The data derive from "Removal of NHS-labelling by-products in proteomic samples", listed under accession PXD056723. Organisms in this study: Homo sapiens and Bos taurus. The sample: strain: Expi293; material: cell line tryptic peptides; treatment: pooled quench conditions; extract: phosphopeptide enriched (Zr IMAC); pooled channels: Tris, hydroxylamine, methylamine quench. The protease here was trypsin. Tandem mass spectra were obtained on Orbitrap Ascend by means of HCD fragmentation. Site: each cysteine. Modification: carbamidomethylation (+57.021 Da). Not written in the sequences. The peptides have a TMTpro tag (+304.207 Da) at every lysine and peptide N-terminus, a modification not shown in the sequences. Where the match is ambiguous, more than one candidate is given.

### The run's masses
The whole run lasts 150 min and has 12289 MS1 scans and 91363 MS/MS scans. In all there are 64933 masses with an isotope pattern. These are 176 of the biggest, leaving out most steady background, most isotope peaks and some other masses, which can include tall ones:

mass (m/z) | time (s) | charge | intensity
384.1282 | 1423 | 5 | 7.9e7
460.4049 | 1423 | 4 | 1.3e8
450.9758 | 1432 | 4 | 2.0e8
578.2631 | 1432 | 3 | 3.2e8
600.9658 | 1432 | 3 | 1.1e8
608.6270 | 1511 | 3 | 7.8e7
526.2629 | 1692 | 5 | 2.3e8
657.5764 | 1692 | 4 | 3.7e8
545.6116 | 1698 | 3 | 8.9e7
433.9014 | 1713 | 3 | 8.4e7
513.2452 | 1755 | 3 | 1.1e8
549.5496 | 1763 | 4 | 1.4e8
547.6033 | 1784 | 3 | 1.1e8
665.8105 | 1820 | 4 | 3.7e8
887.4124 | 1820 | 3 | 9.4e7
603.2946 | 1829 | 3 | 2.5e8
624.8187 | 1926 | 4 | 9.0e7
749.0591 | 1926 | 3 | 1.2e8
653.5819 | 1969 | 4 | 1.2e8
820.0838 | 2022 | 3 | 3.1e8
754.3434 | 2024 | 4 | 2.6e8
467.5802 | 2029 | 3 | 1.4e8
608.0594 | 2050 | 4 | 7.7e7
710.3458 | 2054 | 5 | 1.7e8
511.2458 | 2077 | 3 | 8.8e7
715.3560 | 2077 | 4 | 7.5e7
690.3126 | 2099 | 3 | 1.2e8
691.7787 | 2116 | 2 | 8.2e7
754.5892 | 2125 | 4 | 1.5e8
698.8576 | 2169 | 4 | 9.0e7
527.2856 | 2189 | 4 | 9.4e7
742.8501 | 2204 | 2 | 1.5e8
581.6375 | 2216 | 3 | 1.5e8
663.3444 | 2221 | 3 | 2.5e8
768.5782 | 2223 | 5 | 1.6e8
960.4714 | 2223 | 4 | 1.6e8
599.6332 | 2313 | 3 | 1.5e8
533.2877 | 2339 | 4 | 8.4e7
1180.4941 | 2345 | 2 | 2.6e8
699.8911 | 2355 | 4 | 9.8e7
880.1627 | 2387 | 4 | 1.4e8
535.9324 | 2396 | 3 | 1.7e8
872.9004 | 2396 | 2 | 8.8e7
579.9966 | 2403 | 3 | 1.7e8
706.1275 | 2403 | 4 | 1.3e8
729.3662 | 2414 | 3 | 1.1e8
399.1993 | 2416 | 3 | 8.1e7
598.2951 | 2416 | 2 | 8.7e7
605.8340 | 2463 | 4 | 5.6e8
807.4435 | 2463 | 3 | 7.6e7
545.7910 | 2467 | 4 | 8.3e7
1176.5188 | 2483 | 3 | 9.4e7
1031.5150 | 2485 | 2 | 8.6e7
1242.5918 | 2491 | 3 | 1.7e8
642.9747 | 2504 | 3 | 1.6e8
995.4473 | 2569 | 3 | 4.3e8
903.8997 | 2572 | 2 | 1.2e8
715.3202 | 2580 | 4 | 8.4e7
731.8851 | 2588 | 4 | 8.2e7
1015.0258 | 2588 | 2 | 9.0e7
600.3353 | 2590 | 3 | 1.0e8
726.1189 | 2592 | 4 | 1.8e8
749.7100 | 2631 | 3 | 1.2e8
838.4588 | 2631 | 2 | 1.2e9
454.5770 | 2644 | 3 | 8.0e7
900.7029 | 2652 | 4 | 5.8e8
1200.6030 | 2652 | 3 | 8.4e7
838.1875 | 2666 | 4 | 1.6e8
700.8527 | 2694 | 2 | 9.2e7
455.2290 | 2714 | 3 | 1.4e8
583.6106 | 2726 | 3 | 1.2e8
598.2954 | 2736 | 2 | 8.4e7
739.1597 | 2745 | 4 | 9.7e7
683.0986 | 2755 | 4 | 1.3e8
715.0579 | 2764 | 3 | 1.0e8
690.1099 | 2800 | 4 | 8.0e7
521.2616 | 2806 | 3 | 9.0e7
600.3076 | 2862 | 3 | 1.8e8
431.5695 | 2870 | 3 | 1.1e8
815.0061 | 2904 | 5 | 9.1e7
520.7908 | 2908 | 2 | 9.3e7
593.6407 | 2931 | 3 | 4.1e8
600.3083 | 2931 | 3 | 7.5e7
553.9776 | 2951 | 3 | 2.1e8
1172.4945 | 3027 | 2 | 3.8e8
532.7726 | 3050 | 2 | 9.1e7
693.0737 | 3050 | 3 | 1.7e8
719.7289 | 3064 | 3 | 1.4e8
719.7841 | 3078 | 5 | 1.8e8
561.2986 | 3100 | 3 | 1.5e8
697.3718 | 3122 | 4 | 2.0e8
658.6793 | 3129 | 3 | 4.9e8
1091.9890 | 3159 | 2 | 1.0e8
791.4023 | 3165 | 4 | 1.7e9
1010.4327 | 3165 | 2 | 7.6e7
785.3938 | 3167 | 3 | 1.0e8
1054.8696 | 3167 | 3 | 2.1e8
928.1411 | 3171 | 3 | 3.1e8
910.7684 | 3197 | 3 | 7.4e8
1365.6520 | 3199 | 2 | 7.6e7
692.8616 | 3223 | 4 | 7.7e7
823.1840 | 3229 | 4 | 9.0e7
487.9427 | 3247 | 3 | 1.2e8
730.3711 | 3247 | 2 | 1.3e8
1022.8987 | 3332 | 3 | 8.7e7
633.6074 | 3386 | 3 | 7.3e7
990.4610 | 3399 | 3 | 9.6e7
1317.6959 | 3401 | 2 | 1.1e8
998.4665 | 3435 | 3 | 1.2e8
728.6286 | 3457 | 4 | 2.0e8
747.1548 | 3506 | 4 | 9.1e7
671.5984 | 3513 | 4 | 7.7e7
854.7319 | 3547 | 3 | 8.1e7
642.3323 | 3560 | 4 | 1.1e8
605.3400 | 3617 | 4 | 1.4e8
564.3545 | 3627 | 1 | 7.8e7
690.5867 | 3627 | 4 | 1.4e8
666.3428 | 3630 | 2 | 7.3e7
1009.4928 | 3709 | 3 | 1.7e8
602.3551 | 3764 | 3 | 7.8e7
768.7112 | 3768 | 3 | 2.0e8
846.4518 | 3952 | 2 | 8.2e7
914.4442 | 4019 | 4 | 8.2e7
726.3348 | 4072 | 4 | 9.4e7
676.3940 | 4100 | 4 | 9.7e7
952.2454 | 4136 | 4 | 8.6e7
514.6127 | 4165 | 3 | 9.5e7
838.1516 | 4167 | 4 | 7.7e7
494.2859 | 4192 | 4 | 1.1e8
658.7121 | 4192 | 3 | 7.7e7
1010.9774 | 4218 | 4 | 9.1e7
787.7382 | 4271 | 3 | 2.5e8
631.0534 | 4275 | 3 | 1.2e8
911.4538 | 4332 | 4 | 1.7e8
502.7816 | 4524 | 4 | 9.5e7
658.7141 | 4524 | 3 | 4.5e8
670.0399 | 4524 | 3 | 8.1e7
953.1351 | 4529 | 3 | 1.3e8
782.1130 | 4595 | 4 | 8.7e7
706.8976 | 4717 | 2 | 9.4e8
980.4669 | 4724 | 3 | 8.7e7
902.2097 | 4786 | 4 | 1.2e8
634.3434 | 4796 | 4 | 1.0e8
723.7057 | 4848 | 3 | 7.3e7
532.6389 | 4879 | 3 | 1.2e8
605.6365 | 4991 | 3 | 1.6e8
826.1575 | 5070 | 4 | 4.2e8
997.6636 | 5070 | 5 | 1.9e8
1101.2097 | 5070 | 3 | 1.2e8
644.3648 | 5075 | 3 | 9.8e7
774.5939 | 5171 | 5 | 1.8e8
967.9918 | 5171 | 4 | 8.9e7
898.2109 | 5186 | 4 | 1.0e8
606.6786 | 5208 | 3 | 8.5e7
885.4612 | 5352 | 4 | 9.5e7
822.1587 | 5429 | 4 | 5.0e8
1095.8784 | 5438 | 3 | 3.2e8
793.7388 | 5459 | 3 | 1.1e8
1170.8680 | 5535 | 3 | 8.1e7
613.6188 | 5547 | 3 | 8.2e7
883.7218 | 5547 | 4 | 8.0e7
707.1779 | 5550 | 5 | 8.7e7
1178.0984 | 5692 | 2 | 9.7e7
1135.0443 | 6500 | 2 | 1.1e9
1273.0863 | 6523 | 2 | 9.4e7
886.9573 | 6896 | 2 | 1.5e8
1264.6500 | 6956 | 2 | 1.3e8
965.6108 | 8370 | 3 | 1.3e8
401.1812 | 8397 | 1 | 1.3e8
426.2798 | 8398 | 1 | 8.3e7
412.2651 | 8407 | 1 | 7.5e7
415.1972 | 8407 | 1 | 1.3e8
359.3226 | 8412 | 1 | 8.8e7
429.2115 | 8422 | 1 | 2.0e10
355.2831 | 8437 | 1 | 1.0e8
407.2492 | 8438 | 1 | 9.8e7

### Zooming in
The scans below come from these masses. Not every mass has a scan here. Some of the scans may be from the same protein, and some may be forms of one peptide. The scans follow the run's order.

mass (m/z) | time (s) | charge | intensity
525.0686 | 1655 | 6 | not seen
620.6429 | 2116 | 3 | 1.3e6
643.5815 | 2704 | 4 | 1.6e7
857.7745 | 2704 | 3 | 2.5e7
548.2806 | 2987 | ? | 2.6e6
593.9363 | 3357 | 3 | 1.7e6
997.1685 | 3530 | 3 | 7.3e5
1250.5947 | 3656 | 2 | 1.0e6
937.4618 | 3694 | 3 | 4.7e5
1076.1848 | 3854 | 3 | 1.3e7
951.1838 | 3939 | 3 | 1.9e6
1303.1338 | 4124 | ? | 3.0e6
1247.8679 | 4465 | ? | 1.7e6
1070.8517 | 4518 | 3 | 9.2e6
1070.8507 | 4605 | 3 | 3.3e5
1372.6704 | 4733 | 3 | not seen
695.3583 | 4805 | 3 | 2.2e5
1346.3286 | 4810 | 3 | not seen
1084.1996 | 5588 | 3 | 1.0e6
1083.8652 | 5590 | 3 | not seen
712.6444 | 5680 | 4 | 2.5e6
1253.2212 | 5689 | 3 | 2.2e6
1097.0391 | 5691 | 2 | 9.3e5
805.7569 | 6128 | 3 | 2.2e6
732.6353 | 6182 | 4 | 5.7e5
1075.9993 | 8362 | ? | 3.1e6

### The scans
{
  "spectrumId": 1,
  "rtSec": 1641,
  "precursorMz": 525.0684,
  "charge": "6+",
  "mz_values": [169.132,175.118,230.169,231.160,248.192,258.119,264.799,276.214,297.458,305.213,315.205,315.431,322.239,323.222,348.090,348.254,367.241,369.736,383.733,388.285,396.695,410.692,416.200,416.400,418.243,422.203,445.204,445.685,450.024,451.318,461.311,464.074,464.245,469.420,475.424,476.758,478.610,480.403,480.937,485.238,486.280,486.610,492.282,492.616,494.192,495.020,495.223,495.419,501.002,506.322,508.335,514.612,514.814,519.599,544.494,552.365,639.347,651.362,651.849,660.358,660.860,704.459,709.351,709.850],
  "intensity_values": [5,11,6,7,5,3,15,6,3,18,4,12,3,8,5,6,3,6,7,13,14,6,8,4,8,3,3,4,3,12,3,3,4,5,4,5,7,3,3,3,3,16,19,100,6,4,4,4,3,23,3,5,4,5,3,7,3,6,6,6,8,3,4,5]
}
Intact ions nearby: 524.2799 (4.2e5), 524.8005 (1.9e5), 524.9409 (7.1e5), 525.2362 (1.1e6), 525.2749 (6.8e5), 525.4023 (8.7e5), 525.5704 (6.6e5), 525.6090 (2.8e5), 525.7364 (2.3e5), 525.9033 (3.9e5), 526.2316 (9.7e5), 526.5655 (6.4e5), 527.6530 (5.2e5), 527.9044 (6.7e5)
Candidate sequences: unknown

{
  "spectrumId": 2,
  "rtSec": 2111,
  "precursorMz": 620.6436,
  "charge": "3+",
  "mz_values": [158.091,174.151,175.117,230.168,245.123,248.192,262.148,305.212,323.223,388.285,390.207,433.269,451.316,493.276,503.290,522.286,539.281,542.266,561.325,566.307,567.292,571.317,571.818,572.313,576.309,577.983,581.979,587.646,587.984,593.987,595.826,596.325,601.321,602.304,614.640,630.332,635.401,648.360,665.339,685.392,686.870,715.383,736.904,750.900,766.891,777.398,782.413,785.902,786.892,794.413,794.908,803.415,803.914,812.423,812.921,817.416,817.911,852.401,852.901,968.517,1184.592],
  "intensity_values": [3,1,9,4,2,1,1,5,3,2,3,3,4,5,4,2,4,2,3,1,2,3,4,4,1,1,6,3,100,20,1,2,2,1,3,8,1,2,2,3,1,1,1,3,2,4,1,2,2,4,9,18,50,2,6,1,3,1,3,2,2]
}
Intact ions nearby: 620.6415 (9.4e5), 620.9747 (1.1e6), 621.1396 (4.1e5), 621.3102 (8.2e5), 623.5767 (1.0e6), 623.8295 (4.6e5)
Candidate sequences:
#1 QQSESGRLS[Phospho]LGASR (0.99)
Ion assignments:
* 175.117 = y1
* 262.148 = y2
* 390.207 = y4
* 503.290 = y5
* 542.266 = y10^2
* 433.269 = b1
* 561.325 = b2
* 648.360 = b3
* 777.398 = b4
* 539.281 = b7^2
* 595.826 = b8^2
* 158.091 = y1-17
* 245.123 = y2-17
* 572.313 = y6-98
* 685.392 = y7-98
* 493.276 = y10-98^2
* 601.321 = y12-98^2
* 665.339 = y13-98^2
* 630.332 = b9-98^2
* 686.870 = b10-98^2
* 715.383 = b11-98^2
* 750.900 = b12-98^2
* 794.413 = b13-98^2
* 587.984 = parent-98^3
* 614.640 = parent-18^3
* 305.212 = cleaved tag

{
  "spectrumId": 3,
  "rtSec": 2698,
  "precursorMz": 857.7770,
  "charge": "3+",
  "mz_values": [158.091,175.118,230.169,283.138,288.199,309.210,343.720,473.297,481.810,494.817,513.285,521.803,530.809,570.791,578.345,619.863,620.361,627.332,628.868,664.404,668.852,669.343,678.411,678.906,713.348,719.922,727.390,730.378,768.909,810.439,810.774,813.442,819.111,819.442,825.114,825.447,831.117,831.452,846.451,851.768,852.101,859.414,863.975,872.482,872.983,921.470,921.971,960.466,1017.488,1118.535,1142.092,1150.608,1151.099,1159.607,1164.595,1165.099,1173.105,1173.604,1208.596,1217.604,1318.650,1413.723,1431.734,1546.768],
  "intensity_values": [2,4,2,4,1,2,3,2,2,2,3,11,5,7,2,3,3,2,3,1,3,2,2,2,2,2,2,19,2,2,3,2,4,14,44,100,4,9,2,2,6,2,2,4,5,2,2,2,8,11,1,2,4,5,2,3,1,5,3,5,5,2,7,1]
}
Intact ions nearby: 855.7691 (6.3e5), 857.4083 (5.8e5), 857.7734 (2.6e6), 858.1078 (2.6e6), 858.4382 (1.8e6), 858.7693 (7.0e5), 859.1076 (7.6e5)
Candidate sequences:
#1 RRS[Phospho]IQDLTVTGTEPGQVSSR (0.99)
Ion assignments:
* 175.118 = y1
* 730.378 = y7
* 859.414 = y8
* 960.466 = y9
* 1017.488 = y10
* 1118.535 = y11
* 1217.604 = y12
* 1318.650 = y13
* 1431.734 = y14
* 1546.768 = y15
* 309.210 = b2^2
* 570.791 = b6^2
* 627.332 = b7^2
* 727.390 = b9^2
* 921.470 = b13^2
* 158.091 = y1-17
* 713.348 = y7-17
* 1413.723 = y14-18
* 343.720 = b3-98^2
* 521.803 = b6-98^2
* 578.345 = b7-98^2
* 628.868 = b8-98^2
* 668.852 = b8-18^2
* 669.343 = b8-17^2
* 768.909 = b10-18^2
* 872.482 = b13-98^2
* 825.114 = parent-98^3
* 851.768 = parent-18^3
* 852.101 = parent-17^3
* 283.138 = PGQ internal
* 825.447 = parent-98^3 M+1
* 872.983 = b13-98^2 M+1
* 921.971 = b13^2 M+1

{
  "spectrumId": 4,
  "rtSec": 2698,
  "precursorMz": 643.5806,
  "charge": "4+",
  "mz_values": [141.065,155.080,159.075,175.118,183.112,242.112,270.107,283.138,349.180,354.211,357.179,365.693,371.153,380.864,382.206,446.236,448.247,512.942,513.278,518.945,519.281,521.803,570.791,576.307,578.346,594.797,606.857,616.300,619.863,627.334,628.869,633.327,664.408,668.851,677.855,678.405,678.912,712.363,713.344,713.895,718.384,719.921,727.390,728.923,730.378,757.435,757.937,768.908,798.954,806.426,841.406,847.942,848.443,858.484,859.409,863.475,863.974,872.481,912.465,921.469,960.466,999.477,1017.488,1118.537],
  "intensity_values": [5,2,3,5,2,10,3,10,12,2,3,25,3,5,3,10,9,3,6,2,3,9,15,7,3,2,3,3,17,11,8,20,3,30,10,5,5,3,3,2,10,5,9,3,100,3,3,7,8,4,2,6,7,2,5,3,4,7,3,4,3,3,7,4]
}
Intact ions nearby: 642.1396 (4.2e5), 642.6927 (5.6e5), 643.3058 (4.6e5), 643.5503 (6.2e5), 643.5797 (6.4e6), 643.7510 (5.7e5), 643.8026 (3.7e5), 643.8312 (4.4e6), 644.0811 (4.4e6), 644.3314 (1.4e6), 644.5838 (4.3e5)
The same neutral mass as scan 3, in a different charge state and at about the same time. Shared peaks include scan 3's b7^2, b9^2, b13^2, y1, y7, y9, y10 and y11.
Candidate sequences:
#1 RRS[Phospho]IQDLTVTGTEPGQVSSR (0.99)
Ion assignments:
* 175.118 = y1
* 349.180 = y3
* 448.247 = y4
* 576.307 = y5
* 633.327 = y6
* 730.378 = y7
* 365.693 = y7^2
* 960.466 = y9
* 1017.488 = y10
* 1118.537 = y11
* 513.278 = b5^2
* 570.791 = b6^2
* 380.864 = b6^3
* 627.334 = b7^2
* 677.855 = b8^2
* 727.390 = b9^2
* 518.945 = b10^3
* 806.426 = b11^2
* 921.469 = b13^2
* 616.300 = y6-17
* 712.363 = y7-18
* 357.179 = y7-17^2
* 841.406 = y8-18
* 999.477 = y10-18
* 521.803 = b6-98^2
* 578.346 = b7-98^2
* 628.869 = b8-98^2
* 668.851 = b8-18^2
* 678.405 = b9-98^2
* 718.384 = b9-18^2
* 728.923 = b10-98^2
* 768.908 = b10-18^2
* 757.435 = b11-98^2
* 847.942 = b12-18^2
* 872.481 = b13-98^2
* 912.465 = b13-18^2
* 141.065 = TG-18 internal
* 155.080 = PG internal
* 159.075 = TG internal
* 283.138 = PGQ internal
* 382.206 = PGQV internal
* 519.281 = b10^3 M+1
* 678.912 = b9-98^2 M+1
* 757.937 = b11-98^2 M+1
* 848.443 = b12-18^2 M+1

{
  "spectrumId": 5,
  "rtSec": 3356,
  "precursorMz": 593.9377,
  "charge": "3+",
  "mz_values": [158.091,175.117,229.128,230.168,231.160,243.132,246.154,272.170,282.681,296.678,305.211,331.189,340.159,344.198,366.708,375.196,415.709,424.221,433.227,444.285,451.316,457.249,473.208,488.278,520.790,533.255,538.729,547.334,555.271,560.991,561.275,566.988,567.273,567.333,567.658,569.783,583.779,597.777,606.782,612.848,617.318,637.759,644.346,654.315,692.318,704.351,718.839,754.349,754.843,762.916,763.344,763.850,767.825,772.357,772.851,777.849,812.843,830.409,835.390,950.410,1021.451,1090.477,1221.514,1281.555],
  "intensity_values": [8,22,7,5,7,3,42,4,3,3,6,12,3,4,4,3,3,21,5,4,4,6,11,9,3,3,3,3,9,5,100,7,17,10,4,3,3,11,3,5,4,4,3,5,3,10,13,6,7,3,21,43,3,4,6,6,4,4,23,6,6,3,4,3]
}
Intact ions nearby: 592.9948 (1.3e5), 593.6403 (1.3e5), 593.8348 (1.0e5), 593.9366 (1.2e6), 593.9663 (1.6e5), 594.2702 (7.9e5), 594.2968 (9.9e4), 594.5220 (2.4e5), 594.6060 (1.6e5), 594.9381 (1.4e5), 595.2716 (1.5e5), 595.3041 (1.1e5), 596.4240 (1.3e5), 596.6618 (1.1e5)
Candidate sequences:
#1 RMS[Phospho]ADMSEIEAR (0.99)
Ion assignments:
* 175.117 = y1
* 246.154 = y2
* 375.196 = y3
* 488.278 = y4
* 617.318 = y5
* 704.351 = y6
* 835.390 = y7
* 950.410 = y8
* 1021.451 = y9
* 231.160 = b1^2
* 296.678 = b2^2
* 473.208 = b5^2
* 538.729 = b6^2
* 767.825 = b10^2
* 158.091 = y1-17
* 229.128 = y2-17
* 1090.477 = y10-98
* 1221.514 = y11-98
* 331.189 = b3-98^2
* 366.708 = b4-98^2
* 424.221 = b5-98^2
* 533.255 = b7-98^2
* 597.777 = b8-98^2
* 637.759 = b8-18^2
* 654.315 = b9-98^2
* 718.839 = b10-98^2
* 754.349 = b11-98^2
* 561.275 = parent-98^3
* 243.132 = EI internal
* 305.211 = cleaved tag

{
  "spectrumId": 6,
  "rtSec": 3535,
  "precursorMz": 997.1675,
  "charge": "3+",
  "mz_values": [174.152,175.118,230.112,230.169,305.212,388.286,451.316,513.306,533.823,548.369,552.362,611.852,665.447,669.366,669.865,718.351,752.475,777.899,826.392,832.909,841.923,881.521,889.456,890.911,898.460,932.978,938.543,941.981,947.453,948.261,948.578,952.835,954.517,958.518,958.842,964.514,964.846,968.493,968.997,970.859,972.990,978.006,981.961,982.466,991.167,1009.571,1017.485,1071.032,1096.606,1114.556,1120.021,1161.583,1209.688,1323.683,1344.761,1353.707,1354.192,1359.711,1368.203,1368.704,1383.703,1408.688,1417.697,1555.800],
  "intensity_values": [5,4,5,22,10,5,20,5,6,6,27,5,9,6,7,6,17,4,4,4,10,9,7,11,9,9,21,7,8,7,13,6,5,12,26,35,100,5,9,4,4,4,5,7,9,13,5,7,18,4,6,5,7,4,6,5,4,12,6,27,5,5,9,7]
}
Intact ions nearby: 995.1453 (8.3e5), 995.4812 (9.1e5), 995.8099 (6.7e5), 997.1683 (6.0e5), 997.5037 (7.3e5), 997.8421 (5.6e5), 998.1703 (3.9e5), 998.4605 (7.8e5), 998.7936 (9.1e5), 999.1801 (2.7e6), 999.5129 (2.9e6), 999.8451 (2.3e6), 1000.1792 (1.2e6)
Candidate sequences:
#1 GKGTNSS[Phospho]DSEELSAGESITK (0.50)
#2 GKGTNS[Phospho]SDSEELSAGESITK (0.45)
Ion assignments (first sequence):
* 451.316 = y1
* 552.362 = y2
* 665.447 = y3
* 752.475 = y4
* 881.521 = y5
* 938.543 = y6
* 1009.571 = y7
* 1096.606 = y8
* 1209.688 = y9
* 669.865 = y10^2
* 777.899 = y12^2
* 533.823 = b5^2
* 718.351 = b8^2
* 826.392 = b10^2
* 890.911 = b11^2
* 947.453 = b12^2
* 611.852 = b7-98^2
* 1417.697 = b8-18
* 669.366 = b8-98^2
* 841.923 = b11-98^2
* 898.460 = b12-98^2
* 941.981 = b13-98^2
* 981.961 = b13-18^2
* 982.466 = b13-17^2
* 1017.485 = b14-18^2
* 964.514 = parent-98^3
* 991.167 = parent-18^3
* 305.212 = cleaved tag
* 964.846 = parent-98^3 M+1

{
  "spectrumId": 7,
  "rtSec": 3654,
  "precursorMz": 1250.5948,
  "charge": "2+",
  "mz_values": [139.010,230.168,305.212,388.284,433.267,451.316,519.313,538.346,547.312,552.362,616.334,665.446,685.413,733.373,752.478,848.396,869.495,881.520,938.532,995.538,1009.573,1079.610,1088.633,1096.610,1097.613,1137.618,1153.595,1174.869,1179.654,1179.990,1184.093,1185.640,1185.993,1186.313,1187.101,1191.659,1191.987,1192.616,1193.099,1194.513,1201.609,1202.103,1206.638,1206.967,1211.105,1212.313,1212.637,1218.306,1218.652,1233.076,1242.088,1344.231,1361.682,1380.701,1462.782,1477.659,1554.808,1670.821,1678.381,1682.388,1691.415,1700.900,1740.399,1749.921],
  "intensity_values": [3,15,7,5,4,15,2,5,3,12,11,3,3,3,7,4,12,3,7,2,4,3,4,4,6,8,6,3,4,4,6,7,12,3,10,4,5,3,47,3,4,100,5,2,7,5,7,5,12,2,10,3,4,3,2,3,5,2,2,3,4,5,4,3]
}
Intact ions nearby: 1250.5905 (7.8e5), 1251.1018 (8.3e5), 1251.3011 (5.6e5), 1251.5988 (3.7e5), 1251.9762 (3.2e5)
Candidate sequences:
#1 GTNSS[Phospho]DSEELSAGESITK (0.55)
#2 GTNS[Phospho]SDSEELSAGESITK (0.35)
Ion assignments (first sequence):
* 451.316 = y1
* 552.362 = y2
* 665.446 = y3
* 752.478 = y4
* 881.520 = y5
* 938.532 = y6
* 1009.573 = y7
* 1096.610 = y8
* 1554.808 = y12
* 733.373 = b5-98
* 848.396 = b6-98
* 1201.609 = parent-98^2
* 1242.088 = parent-17^2
* 305.212 = cleaved tag
* 1097.613 = y8 M+1

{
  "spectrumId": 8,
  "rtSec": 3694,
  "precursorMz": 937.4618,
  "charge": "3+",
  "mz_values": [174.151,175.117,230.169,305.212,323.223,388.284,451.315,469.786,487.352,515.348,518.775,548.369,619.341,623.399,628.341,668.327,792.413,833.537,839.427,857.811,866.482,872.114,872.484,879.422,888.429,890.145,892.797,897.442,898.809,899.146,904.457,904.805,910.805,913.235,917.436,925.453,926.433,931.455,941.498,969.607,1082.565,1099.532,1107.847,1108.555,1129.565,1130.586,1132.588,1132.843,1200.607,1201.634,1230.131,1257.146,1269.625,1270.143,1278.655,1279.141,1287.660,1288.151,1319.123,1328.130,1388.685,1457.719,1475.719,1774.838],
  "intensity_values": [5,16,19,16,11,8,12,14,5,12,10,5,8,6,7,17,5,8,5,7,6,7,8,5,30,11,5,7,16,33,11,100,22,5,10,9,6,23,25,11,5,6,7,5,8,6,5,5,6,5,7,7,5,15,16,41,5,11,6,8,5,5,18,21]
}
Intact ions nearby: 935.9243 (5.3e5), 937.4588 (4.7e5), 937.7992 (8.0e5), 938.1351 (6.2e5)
Candidate sequences:
#1 PIPTRS[Phospho]PSDSSTASTPVAEQIER (0.85)
Ion assignments:
* 175.117 = y1
* 941.498 = y8
* 1129.565 = y10
* 1200.607 = y11
* 1388.685 = y13
* 1475.719 = y14
* 1774.838 = y17
* 515.348 = b2
* 518.775 = b6^2
* 668.327 = b9^2
* 1457.719 = y14-18
* 1099.532 = y21-98^2
* 469.786 = b6-98^2
* 619.341 = b9-98^2
* 792.413 = b13-98^2
* 926.433 = b15-18^2
* 1269.625 = b22-98^2
* 487.352 = a2
* 904.805 = parent-98^3
* 931.455 = parent-18^3
* 305.212 = cleaved tag

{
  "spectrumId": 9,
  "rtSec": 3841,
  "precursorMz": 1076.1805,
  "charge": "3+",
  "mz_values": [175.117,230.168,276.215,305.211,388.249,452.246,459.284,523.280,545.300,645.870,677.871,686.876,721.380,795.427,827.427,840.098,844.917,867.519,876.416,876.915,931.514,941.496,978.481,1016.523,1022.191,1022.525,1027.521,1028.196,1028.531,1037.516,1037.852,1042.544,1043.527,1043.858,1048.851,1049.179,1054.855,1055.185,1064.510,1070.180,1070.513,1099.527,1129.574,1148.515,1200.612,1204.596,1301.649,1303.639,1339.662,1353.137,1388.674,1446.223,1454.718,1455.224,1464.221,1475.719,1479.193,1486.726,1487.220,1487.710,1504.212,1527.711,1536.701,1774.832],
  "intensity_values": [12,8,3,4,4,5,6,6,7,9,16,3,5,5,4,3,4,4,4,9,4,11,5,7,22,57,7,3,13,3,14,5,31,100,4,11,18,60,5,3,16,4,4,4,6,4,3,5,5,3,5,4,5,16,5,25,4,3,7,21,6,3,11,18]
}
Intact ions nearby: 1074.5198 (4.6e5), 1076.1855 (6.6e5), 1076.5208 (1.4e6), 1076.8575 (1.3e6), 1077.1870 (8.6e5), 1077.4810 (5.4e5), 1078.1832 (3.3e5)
Compared with scan 8, this peptide measures about 416.16 Da heavier. The peaks in common include that scan's y1, y8, y10, y11, y14 and y17. Shifted by that mass, divided by the ion's charge: scan 8's b2 to 931.514 (b6 here), b9^2 to 876.416 (b13^2 here).
Candidate sequences:
#1 M[Oxidation]APTPIPTRS[Phospho]PSDSSTASTPVAEQIER (0.95)
Ion assignments:
* 175.117 = y1
* 545.300 = y4
* 941.496 = y8
* 1042.544 = y9
* 1129.574 = y10
* 1200.612 = y11
* 1301.649 = y12
* 1475.719 = y14
* 1774.832 = y17
* 1148.515 = y21^2
* 452.246 = b1
* 523.280 = b2
* 721.380 = b4
* 931.514 = b6
* 876.416 = b13^2
* 1099.527 = y21-98^2
* 1204.596 = y23-98^2
* 1303.639 = y25-98^2
* 459.284 = b2-64
* 867.519 = b6-64
* 677.871 = b10-98^2
* 1043.527 = parent-98^3
* 1054.855 = parent-64^3
* 1070.180 = parent-18^3
* 1070.513 = parent-17^3
* 305.211 = cleaved tag
* 1043.858 = parent-98^3 M+1
* 1055.185 = parent-64^3 M+1

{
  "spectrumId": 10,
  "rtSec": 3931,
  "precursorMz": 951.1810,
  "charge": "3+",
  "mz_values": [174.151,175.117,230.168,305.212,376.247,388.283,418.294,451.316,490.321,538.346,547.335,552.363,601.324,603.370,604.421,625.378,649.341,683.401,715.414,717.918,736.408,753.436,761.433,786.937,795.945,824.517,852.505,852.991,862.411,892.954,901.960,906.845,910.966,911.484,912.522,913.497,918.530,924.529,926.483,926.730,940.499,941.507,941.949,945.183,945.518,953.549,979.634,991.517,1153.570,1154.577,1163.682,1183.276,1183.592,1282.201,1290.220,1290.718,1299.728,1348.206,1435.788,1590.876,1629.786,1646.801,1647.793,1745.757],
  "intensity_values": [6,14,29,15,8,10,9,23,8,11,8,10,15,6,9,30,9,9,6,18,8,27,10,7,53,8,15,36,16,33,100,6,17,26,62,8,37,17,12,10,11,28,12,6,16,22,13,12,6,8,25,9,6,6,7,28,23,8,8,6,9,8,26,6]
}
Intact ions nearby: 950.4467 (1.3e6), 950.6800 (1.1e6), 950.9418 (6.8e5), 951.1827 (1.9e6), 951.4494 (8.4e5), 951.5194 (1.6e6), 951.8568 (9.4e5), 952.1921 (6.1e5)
Candidate sequences:
#1 LEKPETQSS[Phospho]PITVQSSK (0.98)
Ion assignments:
* 451.316 = y1
* 538.346 = y2
* 625.378 = y3
* 753.436 = y4
* 852.505 = y5
* 953.549 = y6
* 1163.682 = y8
* 1646.801 = y12
* 418.294 = b1
* 547.335 = b2
* 979.634 = b3
* 490.321 = b3^2
* 603.370 = b5^2
* 717.918 = b7^2
* 761.433 = b8^2
* 736.408 = y4-17
* 1629.786 = y12-17
* 1590.876 = b9-98
* 795.945 = b9-98^2
* 991.517 = b12-18^2
* 918.530 = parent-98^3
* 945.183 = parent-18^3
* 305.212 = cleaved tag
* 945.518 = parent-18^3 M+1

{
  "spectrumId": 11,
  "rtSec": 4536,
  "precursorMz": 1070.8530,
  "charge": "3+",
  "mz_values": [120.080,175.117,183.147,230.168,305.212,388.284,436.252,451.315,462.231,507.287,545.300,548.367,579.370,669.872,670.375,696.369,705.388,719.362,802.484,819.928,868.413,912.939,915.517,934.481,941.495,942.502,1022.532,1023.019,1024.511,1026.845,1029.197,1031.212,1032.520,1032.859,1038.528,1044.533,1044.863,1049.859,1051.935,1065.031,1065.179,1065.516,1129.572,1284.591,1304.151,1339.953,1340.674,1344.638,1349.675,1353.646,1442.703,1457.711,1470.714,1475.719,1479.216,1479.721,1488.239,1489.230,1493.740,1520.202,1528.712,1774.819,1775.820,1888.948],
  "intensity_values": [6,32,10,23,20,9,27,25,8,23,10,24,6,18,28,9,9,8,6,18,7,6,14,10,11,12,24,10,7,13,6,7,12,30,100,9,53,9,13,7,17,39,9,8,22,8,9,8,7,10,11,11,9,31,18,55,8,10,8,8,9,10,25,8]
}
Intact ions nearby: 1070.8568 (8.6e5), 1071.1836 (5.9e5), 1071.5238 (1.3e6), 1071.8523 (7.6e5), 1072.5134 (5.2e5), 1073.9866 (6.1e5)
Relative to scan 9, the neutral mass is about 15.98 Da lighter. The peaks in common include scan 9's y1, y4, y8, y10, y14 and y17. Shifted by that mass, divided by the ion's charge: scan 9's b1 to 436.252, b2 to 507.287, b4 to 705.388, b6 to 915.517, b13^2 to 868.413.
Candidate sequences:
#1 MAPTPIPTRS[Phospho]PSDSSTASTPVAEQIER (0.80)
#2 MAPTPIPT[Phospho]RSPSDSSTASTPVAEQIER (0.05)
Ion assignments (first sequence):
* 175.117 = y1
* 545.300 = y4
* 941.495 = y8
* 1129.572 = y10
* 1475.719 = y14
* 1774.819 = y17
* 436.252 = b1
* 507.287 = b2
* 705.388 = b4
* 915.517 = b6
* 868.413 = b13^2
* 1457.711 = y14-18
* 669.872 = b10-98^2
* 1065.179 = parent-17^3
* 305.212 = cleaved tag
* 670.375 = b10-98^2 M+1
* 942.502 = y8 M+1
* 1065.516 = parent-17^3 M+1

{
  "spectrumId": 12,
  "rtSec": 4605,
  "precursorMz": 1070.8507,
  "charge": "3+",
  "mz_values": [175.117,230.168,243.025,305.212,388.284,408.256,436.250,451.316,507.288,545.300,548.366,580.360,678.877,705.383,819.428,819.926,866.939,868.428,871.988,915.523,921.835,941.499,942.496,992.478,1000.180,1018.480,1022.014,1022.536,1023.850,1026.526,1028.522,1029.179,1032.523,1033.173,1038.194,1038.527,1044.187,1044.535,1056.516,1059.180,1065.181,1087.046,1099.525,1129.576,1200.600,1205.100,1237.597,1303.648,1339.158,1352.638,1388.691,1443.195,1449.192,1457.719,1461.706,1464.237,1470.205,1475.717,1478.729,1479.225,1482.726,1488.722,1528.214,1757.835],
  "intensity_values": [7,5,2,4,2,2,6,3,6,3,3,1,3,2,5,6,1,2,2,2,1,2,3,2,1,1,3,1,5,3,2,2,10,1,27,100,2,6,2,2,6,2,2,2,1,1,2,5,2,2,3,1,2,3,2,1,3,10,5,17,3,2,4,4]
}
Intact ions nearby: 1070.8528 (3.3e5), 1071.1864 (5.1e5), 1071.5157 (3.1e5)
Candidate sequences:
#1 MAPTPIPTRS[Phospho]PSDSSTASTPVAEQIER (0.45)
#2 MAPTPIPTRSPS[Phospho]DSSTASTPVAEQIER (0.40)
#3 MAPTPIPT[Phospho]RSPSDSSTASTPVAEQIER (0.05)
Ion assignments (first sequence):
* 175.117 = y1
* 545.300 = y4
* 941.499 = y8
* 1129.576 = y10
* 1200.600 = y11
* 1388.691 = y13
* 1475.717 = y14
* 1352.638 = y25^2
* 436.250 = b1
* 507.288 = b2
* 705.383 = b4
* 915.523 = b6
* 868.428 = b13^2
* 1457.719 = y14-18
* 1099.525 = y21-98^2
* 1303.648 = y25-98^2
* 1339.158 = y26-98^2
* 819.428 = b13-98^2
* 408.256 = a1
* 1038.194 = parent-98^3
* 1065.181 = parent-17^3
* 305.212 = cleaved tag
* 819.926 = b13-98^2 M+1

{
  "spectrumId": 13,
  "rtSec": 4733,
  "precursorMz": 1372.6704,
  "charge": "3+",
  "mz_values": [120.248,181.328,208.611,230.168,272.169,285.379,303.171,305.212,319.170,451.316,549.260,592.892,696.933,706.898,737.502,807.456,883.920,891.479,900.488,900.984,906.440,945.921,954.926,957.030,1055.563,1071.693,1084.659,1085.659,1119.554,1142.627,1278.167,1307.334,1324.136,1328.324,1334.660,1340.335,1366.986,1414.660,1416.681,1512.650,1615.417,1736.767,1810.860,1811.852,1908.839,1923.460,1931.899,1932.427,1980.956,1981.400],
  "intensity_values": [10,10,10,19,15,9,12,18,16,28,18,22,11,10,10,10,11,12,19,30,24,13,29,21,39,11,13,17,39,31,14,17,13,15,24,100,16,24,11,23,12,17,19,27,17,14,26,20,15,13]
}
Candidate sequences:
#1 KAEFPSSGSNSVLNT[Phospho]PPTTPES[Phospho]PSSVTVTEGSR (0.85)
Ion assignments:
* 319.170 = y3
* 549.260 = y5
* 1119.554 = y11
* 1512.650 = y14
* 1908.839 = y18
* 954.926 = y18^2
* 1084.659 = b4
* 706.898 = b8^2
* 900.488 = b12^2
* 957.030 = b13^2
* 1414.660 = y14-98
* 1810.860 = y18-98
* 945.921 = y18-18^2
* 891.479 = b12-18^2
* 1055.563 = b15-98^2
* 1366.986 = parent-17^3
* 305.212 = cleaved tag
* 900.984 = b12^2 M+1
* 1085.659 = b4 M+1
* 1811.852 = y18-98 M+1

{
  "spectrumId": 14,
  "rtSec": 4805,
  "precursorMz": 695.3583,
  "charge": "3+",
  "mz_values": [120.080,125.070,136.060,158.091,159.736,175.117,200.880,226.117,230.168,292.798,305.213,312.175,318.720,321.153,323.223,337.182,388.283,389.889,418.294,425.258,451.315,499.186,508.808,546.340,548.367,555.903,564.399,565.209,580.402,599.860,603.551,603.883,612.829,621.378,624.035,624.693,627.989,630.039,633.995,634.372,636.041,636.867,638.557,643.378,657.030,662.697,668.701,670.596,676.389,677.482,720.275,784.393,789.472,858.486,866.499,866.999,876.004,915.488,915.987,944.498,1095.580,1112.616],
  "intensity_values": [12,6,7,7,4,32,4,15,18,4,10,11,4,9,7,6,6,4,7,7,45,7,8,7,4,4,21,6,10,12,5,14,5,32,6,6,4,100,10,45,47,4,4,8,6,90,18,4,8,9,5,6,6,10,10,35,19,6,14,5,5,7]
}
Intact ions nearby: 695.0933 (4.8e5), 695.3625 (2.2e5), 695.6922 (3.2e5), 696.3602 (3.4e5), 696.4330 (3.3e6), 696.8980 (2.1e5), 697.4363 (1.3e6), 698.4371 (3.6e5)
Candidate sequences:
#1 LSNGLARLS[Phospho]S[Phospho]PVLHR (0.99)
Ion assignments:
* 175.117 = y1
* 312.175 = y2
* 425.258 = y3
* 621.378 = y5
* 418.294 = b1
* 676.389 = b4
* 789.472 = b5
* 508.808 = b7^2
* 158.091 = y1-17
* 599.860 = b9-98^2
* 662.697 = parent-98^3
* 305.213 = cleaved tag

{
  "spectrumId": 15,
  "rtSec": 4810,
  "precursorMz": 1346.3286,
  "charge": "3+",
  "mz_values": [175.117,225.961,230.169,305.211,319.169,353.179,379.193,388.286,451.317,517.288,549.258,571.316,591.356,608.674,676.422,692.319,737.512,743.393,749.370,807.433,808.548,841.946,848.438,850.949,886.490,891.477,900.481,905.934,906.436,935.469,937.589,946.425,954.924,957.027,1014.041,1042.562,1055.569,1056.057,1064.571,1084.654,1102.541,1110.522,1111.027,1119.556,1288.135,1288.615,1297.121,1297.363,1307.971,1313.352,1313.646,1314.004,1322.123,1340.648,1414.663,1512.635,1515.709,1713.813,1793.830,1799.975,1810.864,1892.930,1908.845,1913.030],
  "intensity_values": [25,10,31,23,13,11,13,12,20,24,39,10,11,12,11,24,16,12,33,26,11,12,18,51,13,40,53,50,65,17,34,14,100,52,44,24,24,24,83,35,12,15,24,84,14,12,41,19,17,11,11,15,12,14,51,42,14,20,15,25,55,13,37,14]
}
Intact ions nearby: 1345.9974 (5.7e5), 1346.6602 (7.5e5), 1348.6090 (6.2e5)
Candidate sequences:
#1 KAEFPSSGSNSVLNTPPTTPES[Phospho]PSSVTVTEGSR as its M+1 isotope (0.98)
Ion assignments:
* 175.117 = y1
* 319.169 = y3
* 549.258 = y5
* 749.370 = y7
* 848.438 = y8
* 935.469 = y9
* 1119.556 = y11
* 1512.635 = y14
* 1908.845 = y18
* 954.924 = y18^2
* 737.512 = b1
* 808.548 = b2
* 937.589 = b3
* 1084.654 = b4
* 591.356 = b5^2
* 807.433 = b10^2
* 850.949 = b11^2
* 1799.975 = b12
* 900.481 = b12^2
* 1913.030 = b13
* 957.027 = b13^2
* 1014.041 = b14^2
* 1064.571 = b15^2
* 1102.541 = y11-17
* 1414.663 = y14-98
* 1515.709 = y15-98
* 1713.813 = y17-98
* 1810.864 = y18-98
* 905.934 = y18-98^2
* 841.946 = b11-18^2
* 891.477 = b12-18^2
* 1055.569 = b15-18^2
* 1056.057 = b15-17^2
* 1313.352 = parent-98^3
* 305.211 = cleaved tag
* 906.436 = y18-98^2 M+1

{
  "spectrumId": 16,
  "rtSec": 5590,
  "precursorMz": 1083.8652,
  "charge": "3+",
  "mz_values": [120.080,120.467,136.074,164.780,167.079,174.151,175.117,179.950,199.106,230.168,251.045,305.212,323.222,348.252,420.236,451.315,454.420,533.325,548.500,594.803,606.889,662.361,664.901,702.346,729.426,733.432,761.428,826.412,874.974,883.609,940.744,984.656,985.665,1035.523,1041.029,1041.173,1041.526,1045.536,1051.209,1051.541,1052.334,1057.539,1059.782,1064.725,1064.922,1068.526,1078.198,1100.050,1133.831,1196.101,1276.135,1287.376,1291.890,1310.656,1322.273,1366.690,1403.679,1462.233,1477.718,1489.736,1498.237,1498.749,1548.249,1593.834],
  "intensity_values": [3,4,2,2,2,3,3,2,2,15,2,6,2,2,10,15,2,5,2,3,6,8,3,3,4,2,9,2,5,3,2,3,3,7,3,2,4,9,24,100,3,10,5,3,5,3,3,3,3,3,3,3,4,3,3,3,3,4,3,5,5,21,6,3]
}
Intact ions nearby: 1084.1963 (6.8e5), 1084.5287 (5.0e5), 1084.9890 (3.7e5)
Candidate sequences:
#1 DIEVLS[Phospho]EDTDYEEDEVTKK (0.70)
#2 DIEVLSEDT[Phospho]DYEEDEVTKK (0.30)
Ion assignments (first sequence):
* 451.315 = y1
* 883.609 = y2
* 984.656 = y3
* 606.889 = y5^2
* 874.974 = y9^2
* 420.236 = b1
* 533.325 = b2
* 662.361 = b3
* 761.428 = b4
* 1196.101 = y15-98^2
* 1366.690 = y18-98^2
* 1403.679 = b10-98
* 733.432 = a4
* 1051.209 = parent-98^3
* 1078.198 = parent-17^3
* 136.074 = Y immonium
* 305.212 = cleaved tag
* 985.665 = y3 M+1

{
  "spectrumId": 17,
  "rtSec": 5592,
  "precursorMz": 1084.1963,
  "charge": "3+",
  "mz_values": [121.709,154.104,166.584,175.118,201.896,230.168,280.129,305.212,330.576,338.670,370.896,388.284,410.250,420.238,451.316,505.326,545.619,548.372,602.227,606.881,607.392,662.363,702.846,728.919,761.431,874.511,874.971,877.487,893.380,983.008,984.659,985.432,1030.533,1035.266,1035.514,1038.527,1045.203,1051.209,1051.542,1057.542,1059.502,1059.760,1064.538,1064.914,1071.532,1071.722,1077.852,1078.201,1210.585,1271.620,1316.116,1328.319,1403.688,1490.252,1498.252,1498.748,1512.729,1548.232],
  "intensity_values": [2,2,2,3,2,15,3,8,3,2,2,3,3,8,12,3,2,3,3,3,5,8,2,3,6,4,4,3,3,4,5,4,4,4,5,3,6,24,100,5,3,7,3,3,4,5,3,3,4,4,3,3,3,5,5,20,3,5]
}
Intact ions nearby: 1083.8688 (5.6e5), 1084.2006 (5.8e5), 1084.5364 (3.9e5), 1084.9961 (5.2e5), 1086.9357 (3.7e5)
Candidate sequences:
#1 DIEVLS[Phospho]EDTDYEEDEVTKK as its M+1 isotope (0.85)
#2 DIEVLSEDT[Phospho]DYEEDEVTKK as its M+1 isotope (0.05)
Ion assignments (first sequence):
* 451.316 = y1
* 984.659 = y3
* 606.881 = y5^2
* 728.919 = y7^2
* 874.971 = y9^2
* 983.008 = y11^2
* 420.238 = b1
* 662.363 = b3
* 761.431 = b4
* 874.511 = b5
* 1403.688 = b10-98
* 505.326 = a2
* 1051.209 = parent-98^3
* 1077.852 = parent-18^3
* 1078.201 = parent-17^3
* 305.212 = cleaved tag
* 1051.542 = parent-98^3 M+1

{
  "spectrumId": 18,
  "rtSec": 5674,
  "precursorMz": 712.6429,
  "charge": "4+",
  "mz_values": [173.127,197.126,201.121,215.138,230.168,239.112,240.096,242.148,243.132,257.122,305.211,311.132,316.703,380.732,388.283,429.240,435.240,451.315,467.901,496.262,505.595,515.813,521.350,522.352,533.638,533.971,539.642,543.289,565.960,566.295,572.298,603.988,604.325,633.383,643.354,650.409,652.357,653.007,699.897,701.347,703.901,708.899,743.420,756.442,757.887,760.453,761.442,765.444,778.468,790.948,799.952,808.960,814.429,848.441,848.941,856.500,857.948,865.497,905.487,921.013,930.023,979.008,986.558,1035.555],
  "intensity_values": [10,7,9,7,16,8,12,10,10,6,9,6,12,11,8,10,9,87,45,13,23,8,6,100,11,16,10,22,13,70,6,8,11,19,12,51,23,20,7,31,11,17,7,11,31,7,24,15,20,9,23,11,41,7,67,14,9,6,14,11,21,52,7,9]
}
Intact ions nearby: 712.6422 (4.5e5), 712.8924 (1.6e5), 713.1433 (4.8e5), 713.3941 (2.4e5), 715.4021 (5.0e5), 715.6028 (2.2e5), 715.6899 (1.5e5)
Candidate sequences:
#1 KHSS[Phospho]TGDLLSLELQQAK (0.35)
#2 KHSS[Phospho]TGDLLSIELQQAK (0.35)
#3 KHS[Phospho]STGDLLSLELQQAK (0.25)
Ion assignments (first sequence):
* 451.315 = y1
* 522.352 = y2
* 650.409 = y3
* 778.468 = y4
* 701.347 = b7^2
* 467.901 = b7^3
* 757.887 = b8^2
* 505.595 = b8^3
* 814.429 = b9^2
* 543.289 = b9^3
* 857.948 = b10^2
* 572.298 = b10^3
* 979.008 = b12^2
* 653.007 = b12^3
* 1035.555 = b13^2
* 633.383 = y3-17
* 760.453 = y4-18
* 761.442 = y4-17
* 515.813 = b4-98^2
* 652.357 = b7-98^2
* 708.899 = b8-98^2
* 765.444 = b9-98^2
* 808.960 = b10-98^2
* 848.941 = b10-18^2
* 865.497 = b11-98^2
* 905.487 = b11-18^2
* 930.023 = b12-98^2
* 986.558 = b13-98^2
* 173.127 = LS-28 internal
* 201.121 = LS internal
* 215.138 = LE-28 internal
* 242.148 = LQ internal
* 243.132 = LE internal
* 257.122 = QQ internal
* 305.211 = cleaved tag

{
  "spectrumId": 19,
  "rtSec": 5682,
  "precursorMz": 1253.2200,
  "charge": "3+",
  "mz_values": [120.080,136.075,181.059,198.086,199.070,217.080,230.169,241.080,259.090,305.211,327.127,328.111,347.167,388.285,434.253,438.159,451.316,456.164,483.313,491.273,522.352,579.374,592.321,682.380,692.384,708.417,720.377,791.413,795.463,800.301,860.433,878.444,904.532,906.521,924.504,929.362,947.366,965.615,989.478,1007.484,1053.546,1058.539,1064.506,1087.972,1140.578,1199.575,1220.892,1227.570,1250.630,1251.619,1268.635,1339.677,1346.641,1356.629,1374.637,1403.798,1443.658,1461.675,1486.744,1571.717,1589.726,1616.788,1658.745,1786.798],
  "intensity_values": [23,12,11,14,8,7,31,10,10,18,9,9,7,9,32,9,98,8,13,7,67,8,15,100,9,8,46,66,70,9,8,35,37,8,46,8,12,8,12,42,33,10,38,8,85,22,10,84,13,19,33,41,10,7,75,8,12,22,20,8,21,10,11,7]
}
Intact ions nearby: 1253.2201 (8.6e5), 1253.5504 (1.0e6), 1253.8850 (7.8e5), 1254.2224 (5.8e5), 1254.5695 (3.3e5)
Candidate sequences:
#1 EGTQASEGYFSQS[Phospho]QEEEFAQSEELCAK (0.98)
Ion assignments:
* 451.316 = y1
* 522.352 = y2
* 682.380 = y3
* 795.463 = y4
* 924.504 = y5
* 1053.546 = y6
* 1140.578 = y7
* 1268.635 = y8
* 1339.677 = y9
* 1486.744 = y10
* 434.253 = b1
* 491.273 = b2
* 592.321 = b3
* 720.377 = b4
* 791.413 = b5
* 878.444 = b6
* 1007.484 = b7
* 1064.506 = b8
* 1227.570 = b9
* 1374.637 = b10
* 1461.675 = b11
* 1589.726 = b12
* 1250.630 = y8-18
* 1251.619 = y8-17
* 860.433 = b6-18
* 989.478 = b7-18
* 1356.629 = b10-18
* 1443.658 = b11-18
* 1571.717 = b12-18
* 1658.745 = b13-98
* 1786.798 = b14-98
* 692.384 = a4
* 1199.575 = a9
* 1346.641 = a10
* 199.070 = SE-18 internal
* 217.080 = SE internal
* 241.080 = EE-18 internal
* 259.090 = EE internal
* 347.167 = FAQ internal
* 120.080 = F immonium
* 136.075 = Y immonium
* 305.211 = cleaved tag

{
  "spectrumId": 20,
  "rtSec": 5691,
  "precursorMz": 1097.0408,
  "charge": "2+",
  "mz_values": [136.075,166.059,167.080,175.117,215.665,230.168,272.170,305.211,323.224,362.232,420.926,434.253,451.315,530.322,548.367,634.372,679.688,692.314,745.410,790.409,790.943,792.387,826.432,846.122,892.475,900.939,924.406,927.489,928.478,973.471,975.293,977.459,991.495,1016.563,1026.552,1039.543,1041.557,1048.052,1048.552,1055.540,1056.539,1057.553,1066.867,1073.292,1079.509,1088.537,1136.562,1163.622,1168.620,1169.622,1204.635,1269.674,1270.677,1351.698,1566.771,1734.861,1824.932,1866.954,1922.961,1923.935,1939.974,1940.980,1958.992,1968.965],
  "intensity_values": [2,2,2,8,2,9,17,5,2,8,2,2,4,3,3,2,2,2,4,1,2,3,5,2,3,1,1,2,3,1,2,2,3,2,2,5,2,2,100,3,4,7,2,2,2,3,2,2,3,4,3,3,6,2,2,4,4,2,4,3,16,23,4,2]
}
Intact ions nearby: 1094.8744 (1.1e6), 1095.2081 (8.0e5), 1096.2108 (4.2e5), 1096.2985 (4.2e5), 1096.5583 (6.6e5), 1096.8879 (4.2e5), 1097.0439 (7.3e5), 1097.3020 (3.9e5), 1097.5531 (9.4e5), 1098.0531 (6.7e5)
Candidate sequences:
#1 GPASQFYITPSTSLS[Phospho]PR (0.75)
#2 GPASQFYITPSTS[Phospho]LSPR (0.10)
#3 GPASQFYITPS[Phospho]TSLSPR (0.05)
Ion assignments (first sequence):
* 175.117 = y1
* 272.170 = y2
* 924.406 = y8
* 362.232 = b1
* 530.322 = b3
* 745.410 = b5
* 892.475 = b6
* 1055.540 = b7
* 1168.620 = b8
* 1269.674 = b9
* 826.432 = y8-98
* 927.489 = y9-98
* 1048.052 = parent-98^2
* 1088.537 = parent-17^2
* 136.075 = Y immonium
* 305.211 = cleaved tag
* 1056.539 = b7 M+1
* 1169.622 = b8 M+1

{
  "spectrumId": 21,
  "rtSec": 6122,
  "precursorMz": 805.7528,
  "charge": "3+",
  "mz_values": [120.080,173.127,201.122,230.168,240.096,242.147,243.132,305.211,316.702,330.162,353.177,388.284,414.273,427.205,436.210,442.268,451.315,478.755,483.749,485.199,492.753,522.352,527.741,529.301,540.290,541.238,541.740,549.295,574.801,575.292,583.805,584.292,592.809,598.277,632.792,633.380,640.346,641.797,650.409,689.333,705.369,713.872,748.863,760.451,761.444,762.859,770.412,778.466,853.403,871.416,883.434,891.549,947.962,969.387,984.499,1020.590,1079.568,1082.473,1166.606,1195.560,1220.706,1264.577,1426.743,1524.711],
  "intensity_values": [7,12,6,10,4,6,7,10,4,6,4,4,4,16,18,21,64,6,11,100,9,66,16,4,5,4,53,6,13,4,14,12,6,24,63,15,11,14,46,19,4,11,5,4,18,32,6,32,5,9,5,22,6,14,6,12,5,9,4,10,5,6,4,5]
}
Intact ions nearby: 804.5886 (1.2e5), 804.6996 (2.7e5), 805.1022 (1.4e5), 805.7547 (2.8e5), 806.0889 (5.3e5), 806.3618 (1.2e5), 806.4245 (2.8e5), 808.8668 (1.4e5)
Candidate sequences:
#1 HSS[Phospho]TGDLLSLELQQAK (0.40)
#2 HSS[Phospho]TGDLLSIELQQAK (0.40)
#3 HSST[Phospho]GDLLSLELQQAK (0.15)
Ion assignments (first sequence):
* 451.315 = y1
* 522.352 = y2
* 650.409 = y3
* 778.466 = y4
* 891.549 = y5
* 1020.590 = y6
* 1220.706 = y8
* 442.268 = b1
* 529.301 = b2
* 969.387 = b6
* 485.199 = b6^2
* 1082.473 = b7
* 541.740 = b7^2
* 1195.560 = b8
* 598.277 = b8^2
* 641.797 = b9^2
* 1524.711 = b11
* 762.859 = b11^2
* 883.434 = b13^2
* 633.380 = y3-17
* 760.451 = y4-18
* 761.444 = y4-17
* 871.416 = b6-98
* 436.210 = b6-98^2
* 984.499 = b7-98
* 492.753 = b7-98^2
* 549.295 = b8-98^2
* 1264.577 = b9-18
* 592.809 = b9-98^2
* 632.792 = b9-18^2
* 689.333 = b10-18^2
* 1426.743 = b11-98
* 713.872 = b11-98^2
* 770.412 = b12-98^2
* 414.273 = a1
* 173.127 = LS-28 internal
* 201.122 = LS internal
* 242.147 = LQ internal
* 243.132 = LE internal
* 330.162 = SLE internal
* 305.211 = cleaved tag

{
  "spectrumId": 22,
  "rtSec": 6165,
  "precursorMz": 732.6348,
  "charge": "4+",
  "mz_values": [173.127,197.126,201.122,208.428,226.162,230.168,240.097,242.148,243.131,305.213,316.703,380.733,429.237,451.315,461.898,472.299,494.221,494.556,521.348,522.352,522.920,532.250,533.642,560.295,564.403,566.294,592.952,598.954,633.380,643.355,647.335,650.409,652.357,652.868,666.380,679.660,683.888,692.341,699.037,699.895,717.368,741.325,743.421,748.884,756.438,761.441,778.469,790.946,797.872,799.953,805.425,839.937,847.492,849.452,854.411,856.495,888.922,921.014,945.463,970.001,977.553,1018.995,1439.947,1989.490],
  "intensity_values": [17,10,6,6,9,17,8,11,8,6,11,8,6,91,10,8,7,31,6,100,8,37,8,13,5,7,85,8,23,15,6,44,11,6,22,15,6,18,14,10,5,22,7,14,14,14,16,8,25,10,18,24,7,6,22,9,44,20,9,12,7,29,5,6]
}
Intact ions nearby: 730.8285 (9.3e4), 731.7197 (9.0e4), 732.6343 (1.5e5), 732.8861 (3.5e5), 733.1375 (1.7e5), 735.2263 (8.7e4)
Candidate sequences:
#1 KHS[Phospho]S[Phospho]TGDLLSLELQQAK (0.40)
#2 KHS[Phospho]S[Phospho]TGDLLSIELQQAK (0.40)
#3 KHS[Phospho]ST[Phospho]GDLLSLELQQAK (0.20)
Ion assignments (first sequence):
* 451.315 = y1
* 226.162 = y1^2
* 522.352 = y2
* 650.409 = y3
* 778.469 = y4
* 741.325 = b7^2
* 494.556 = b7^3
* 797.872 = b8^2
* 532.250 = b8^3
* 854.411 = b9^2
* 598.954 = b10^3
* 1018.995 = b12^2
* 679.660 = b12^3
* 633.380 = y3-17
* 761.441 = y4-17
* 472.299 = b3-98^2
* 692.341 = b7-98^2
* 748.884 = b8-98^2
* 805.425 = b9-98^2
* 888.922 = b10-18^2
* 945.463 = b11-18^2
* 970.001 = b12-98^2
* 173.127 = LS-28 internal
* 201.122 = LS internal
* 242.148 = LQ internal
* 243.131 = LE internal
* 305.213 = cleaved tag

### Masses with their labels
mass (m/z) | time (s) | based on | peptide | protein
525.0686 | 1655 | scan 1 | no label | -
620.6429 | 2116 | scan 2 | QQSESGRLS[Phospho]LGASR | MAP3K7
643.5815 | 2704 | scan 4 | RRS[Phospho]IQDLTVTGTEPGQVSSR | MAP3K7
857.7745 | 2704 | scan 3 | RRS[Phospho]IQDLTVTGTEPGQVSSR | MAP3K7
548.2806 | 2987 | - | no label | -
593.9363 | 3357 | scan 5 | RMS[Phospho]ADMSEIEAR | MAP3K7
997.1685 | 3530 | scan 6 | GKGTNSS[Phospho]DSEELSAGESITK (site uncertain) | ARID4B
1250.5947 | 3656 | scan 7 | GTNSS[Phospho]DSEELSAGESITK (site uncertain) | ARID4B
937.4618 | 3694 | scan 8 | PIPTRS[Phospho]PSDSSTASTPVAEQIER | DBN1
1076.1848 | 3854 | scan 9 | M[Oxidation]APTPIPTRS[Phospho]PSDSSTASTPVAEQIER | DBN1
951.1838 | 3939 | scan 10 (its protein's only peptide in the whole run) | LEKPETQSS[Phospho]PITVQSSK | INTS12 (rests on one peptide)
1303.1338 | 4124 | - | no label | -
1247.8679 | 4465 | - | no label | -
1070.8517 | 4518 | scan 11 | MAPTPIPTRS[Phospho]PSDSSTASTPVAEQIER (site uncertain) | DBN1
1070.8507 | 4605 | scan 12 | MAPTPIPTRS[Phospho]PSDSSTASTPVAEQIER (site uncertain) | DBN1
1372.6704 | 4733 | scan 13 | KAEFPSSGSNSVLNT[Phospho]PPTTPES[Phospho]PSSVTVTEGSR | ARID4B
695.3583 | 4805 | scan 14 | LSNGLARLS[Phospho]S[Phospho]PVLHR | DBN1
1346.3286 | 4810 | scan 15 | KAEFPSSGSNSVLNTPPTTPES[Phospho]PSSVTVTEGSR as its M+1 isotope | ARID4B
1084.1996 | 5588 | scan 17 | DIEVLS[Phospho]EDTDYEEDEVTKK as its M+1 isotope (site uncertain) | ARID4B
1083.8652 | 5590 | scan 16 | DIEVLS[Phospho]EDTDYEEDEVTKK (site uncertain) | ARID4B
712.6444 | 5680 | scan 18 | KHSS[Phospho]TGDLLSLELQQAK (site uncertain) | RC3H2
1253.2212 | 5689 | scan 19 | EGTQASEGYFSQS[Phospho]QEEEFAQSEELCAK | DBN1
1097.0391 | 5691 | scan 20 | GPASQFYITPSTSLS[Phospho]PR (site uncertain) | YLPM1
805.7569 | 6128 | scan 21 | HSS[Phospho]TGDLLSLELQQAK (site uncertain) | RC3H2
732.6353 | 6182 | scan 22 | KHS[Phospho]S[Phospho]TGDLLSLELQQAK (site uncertain) | RC3H2
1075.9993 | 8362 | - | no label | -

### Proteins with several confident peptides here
- Scans 2, 3, 4 and 5: 3 peptides of Mitogen-activated protein kinase kinase kinase 7 (MAP3K7, O43318). These scans cover residues 359-372, 387-398 and 437-456 of its 606 residues.
- Scans 6, 7, 13, 15, 16 and 17: 4 peptides of AT-rich interactive domain-containing protein 4B (ARID4B, Q4LE39). These scans cover residues 785-803, 1008-1040 and 1147-1166 of its 1312 residues.
- Scans 8, 9, 11, 12, 14 and 19: 4 peptides of Drebrin (DBN1, Q16643). These scans cover residues 133-147, 328-354 and 589-615 of its 649 residues.
- Scans 18, 21 and 22: 2 peptides of Roquin-2 (RC3H2, Q9HBD1). These scans cover residues 980-996 of its 1191 residues.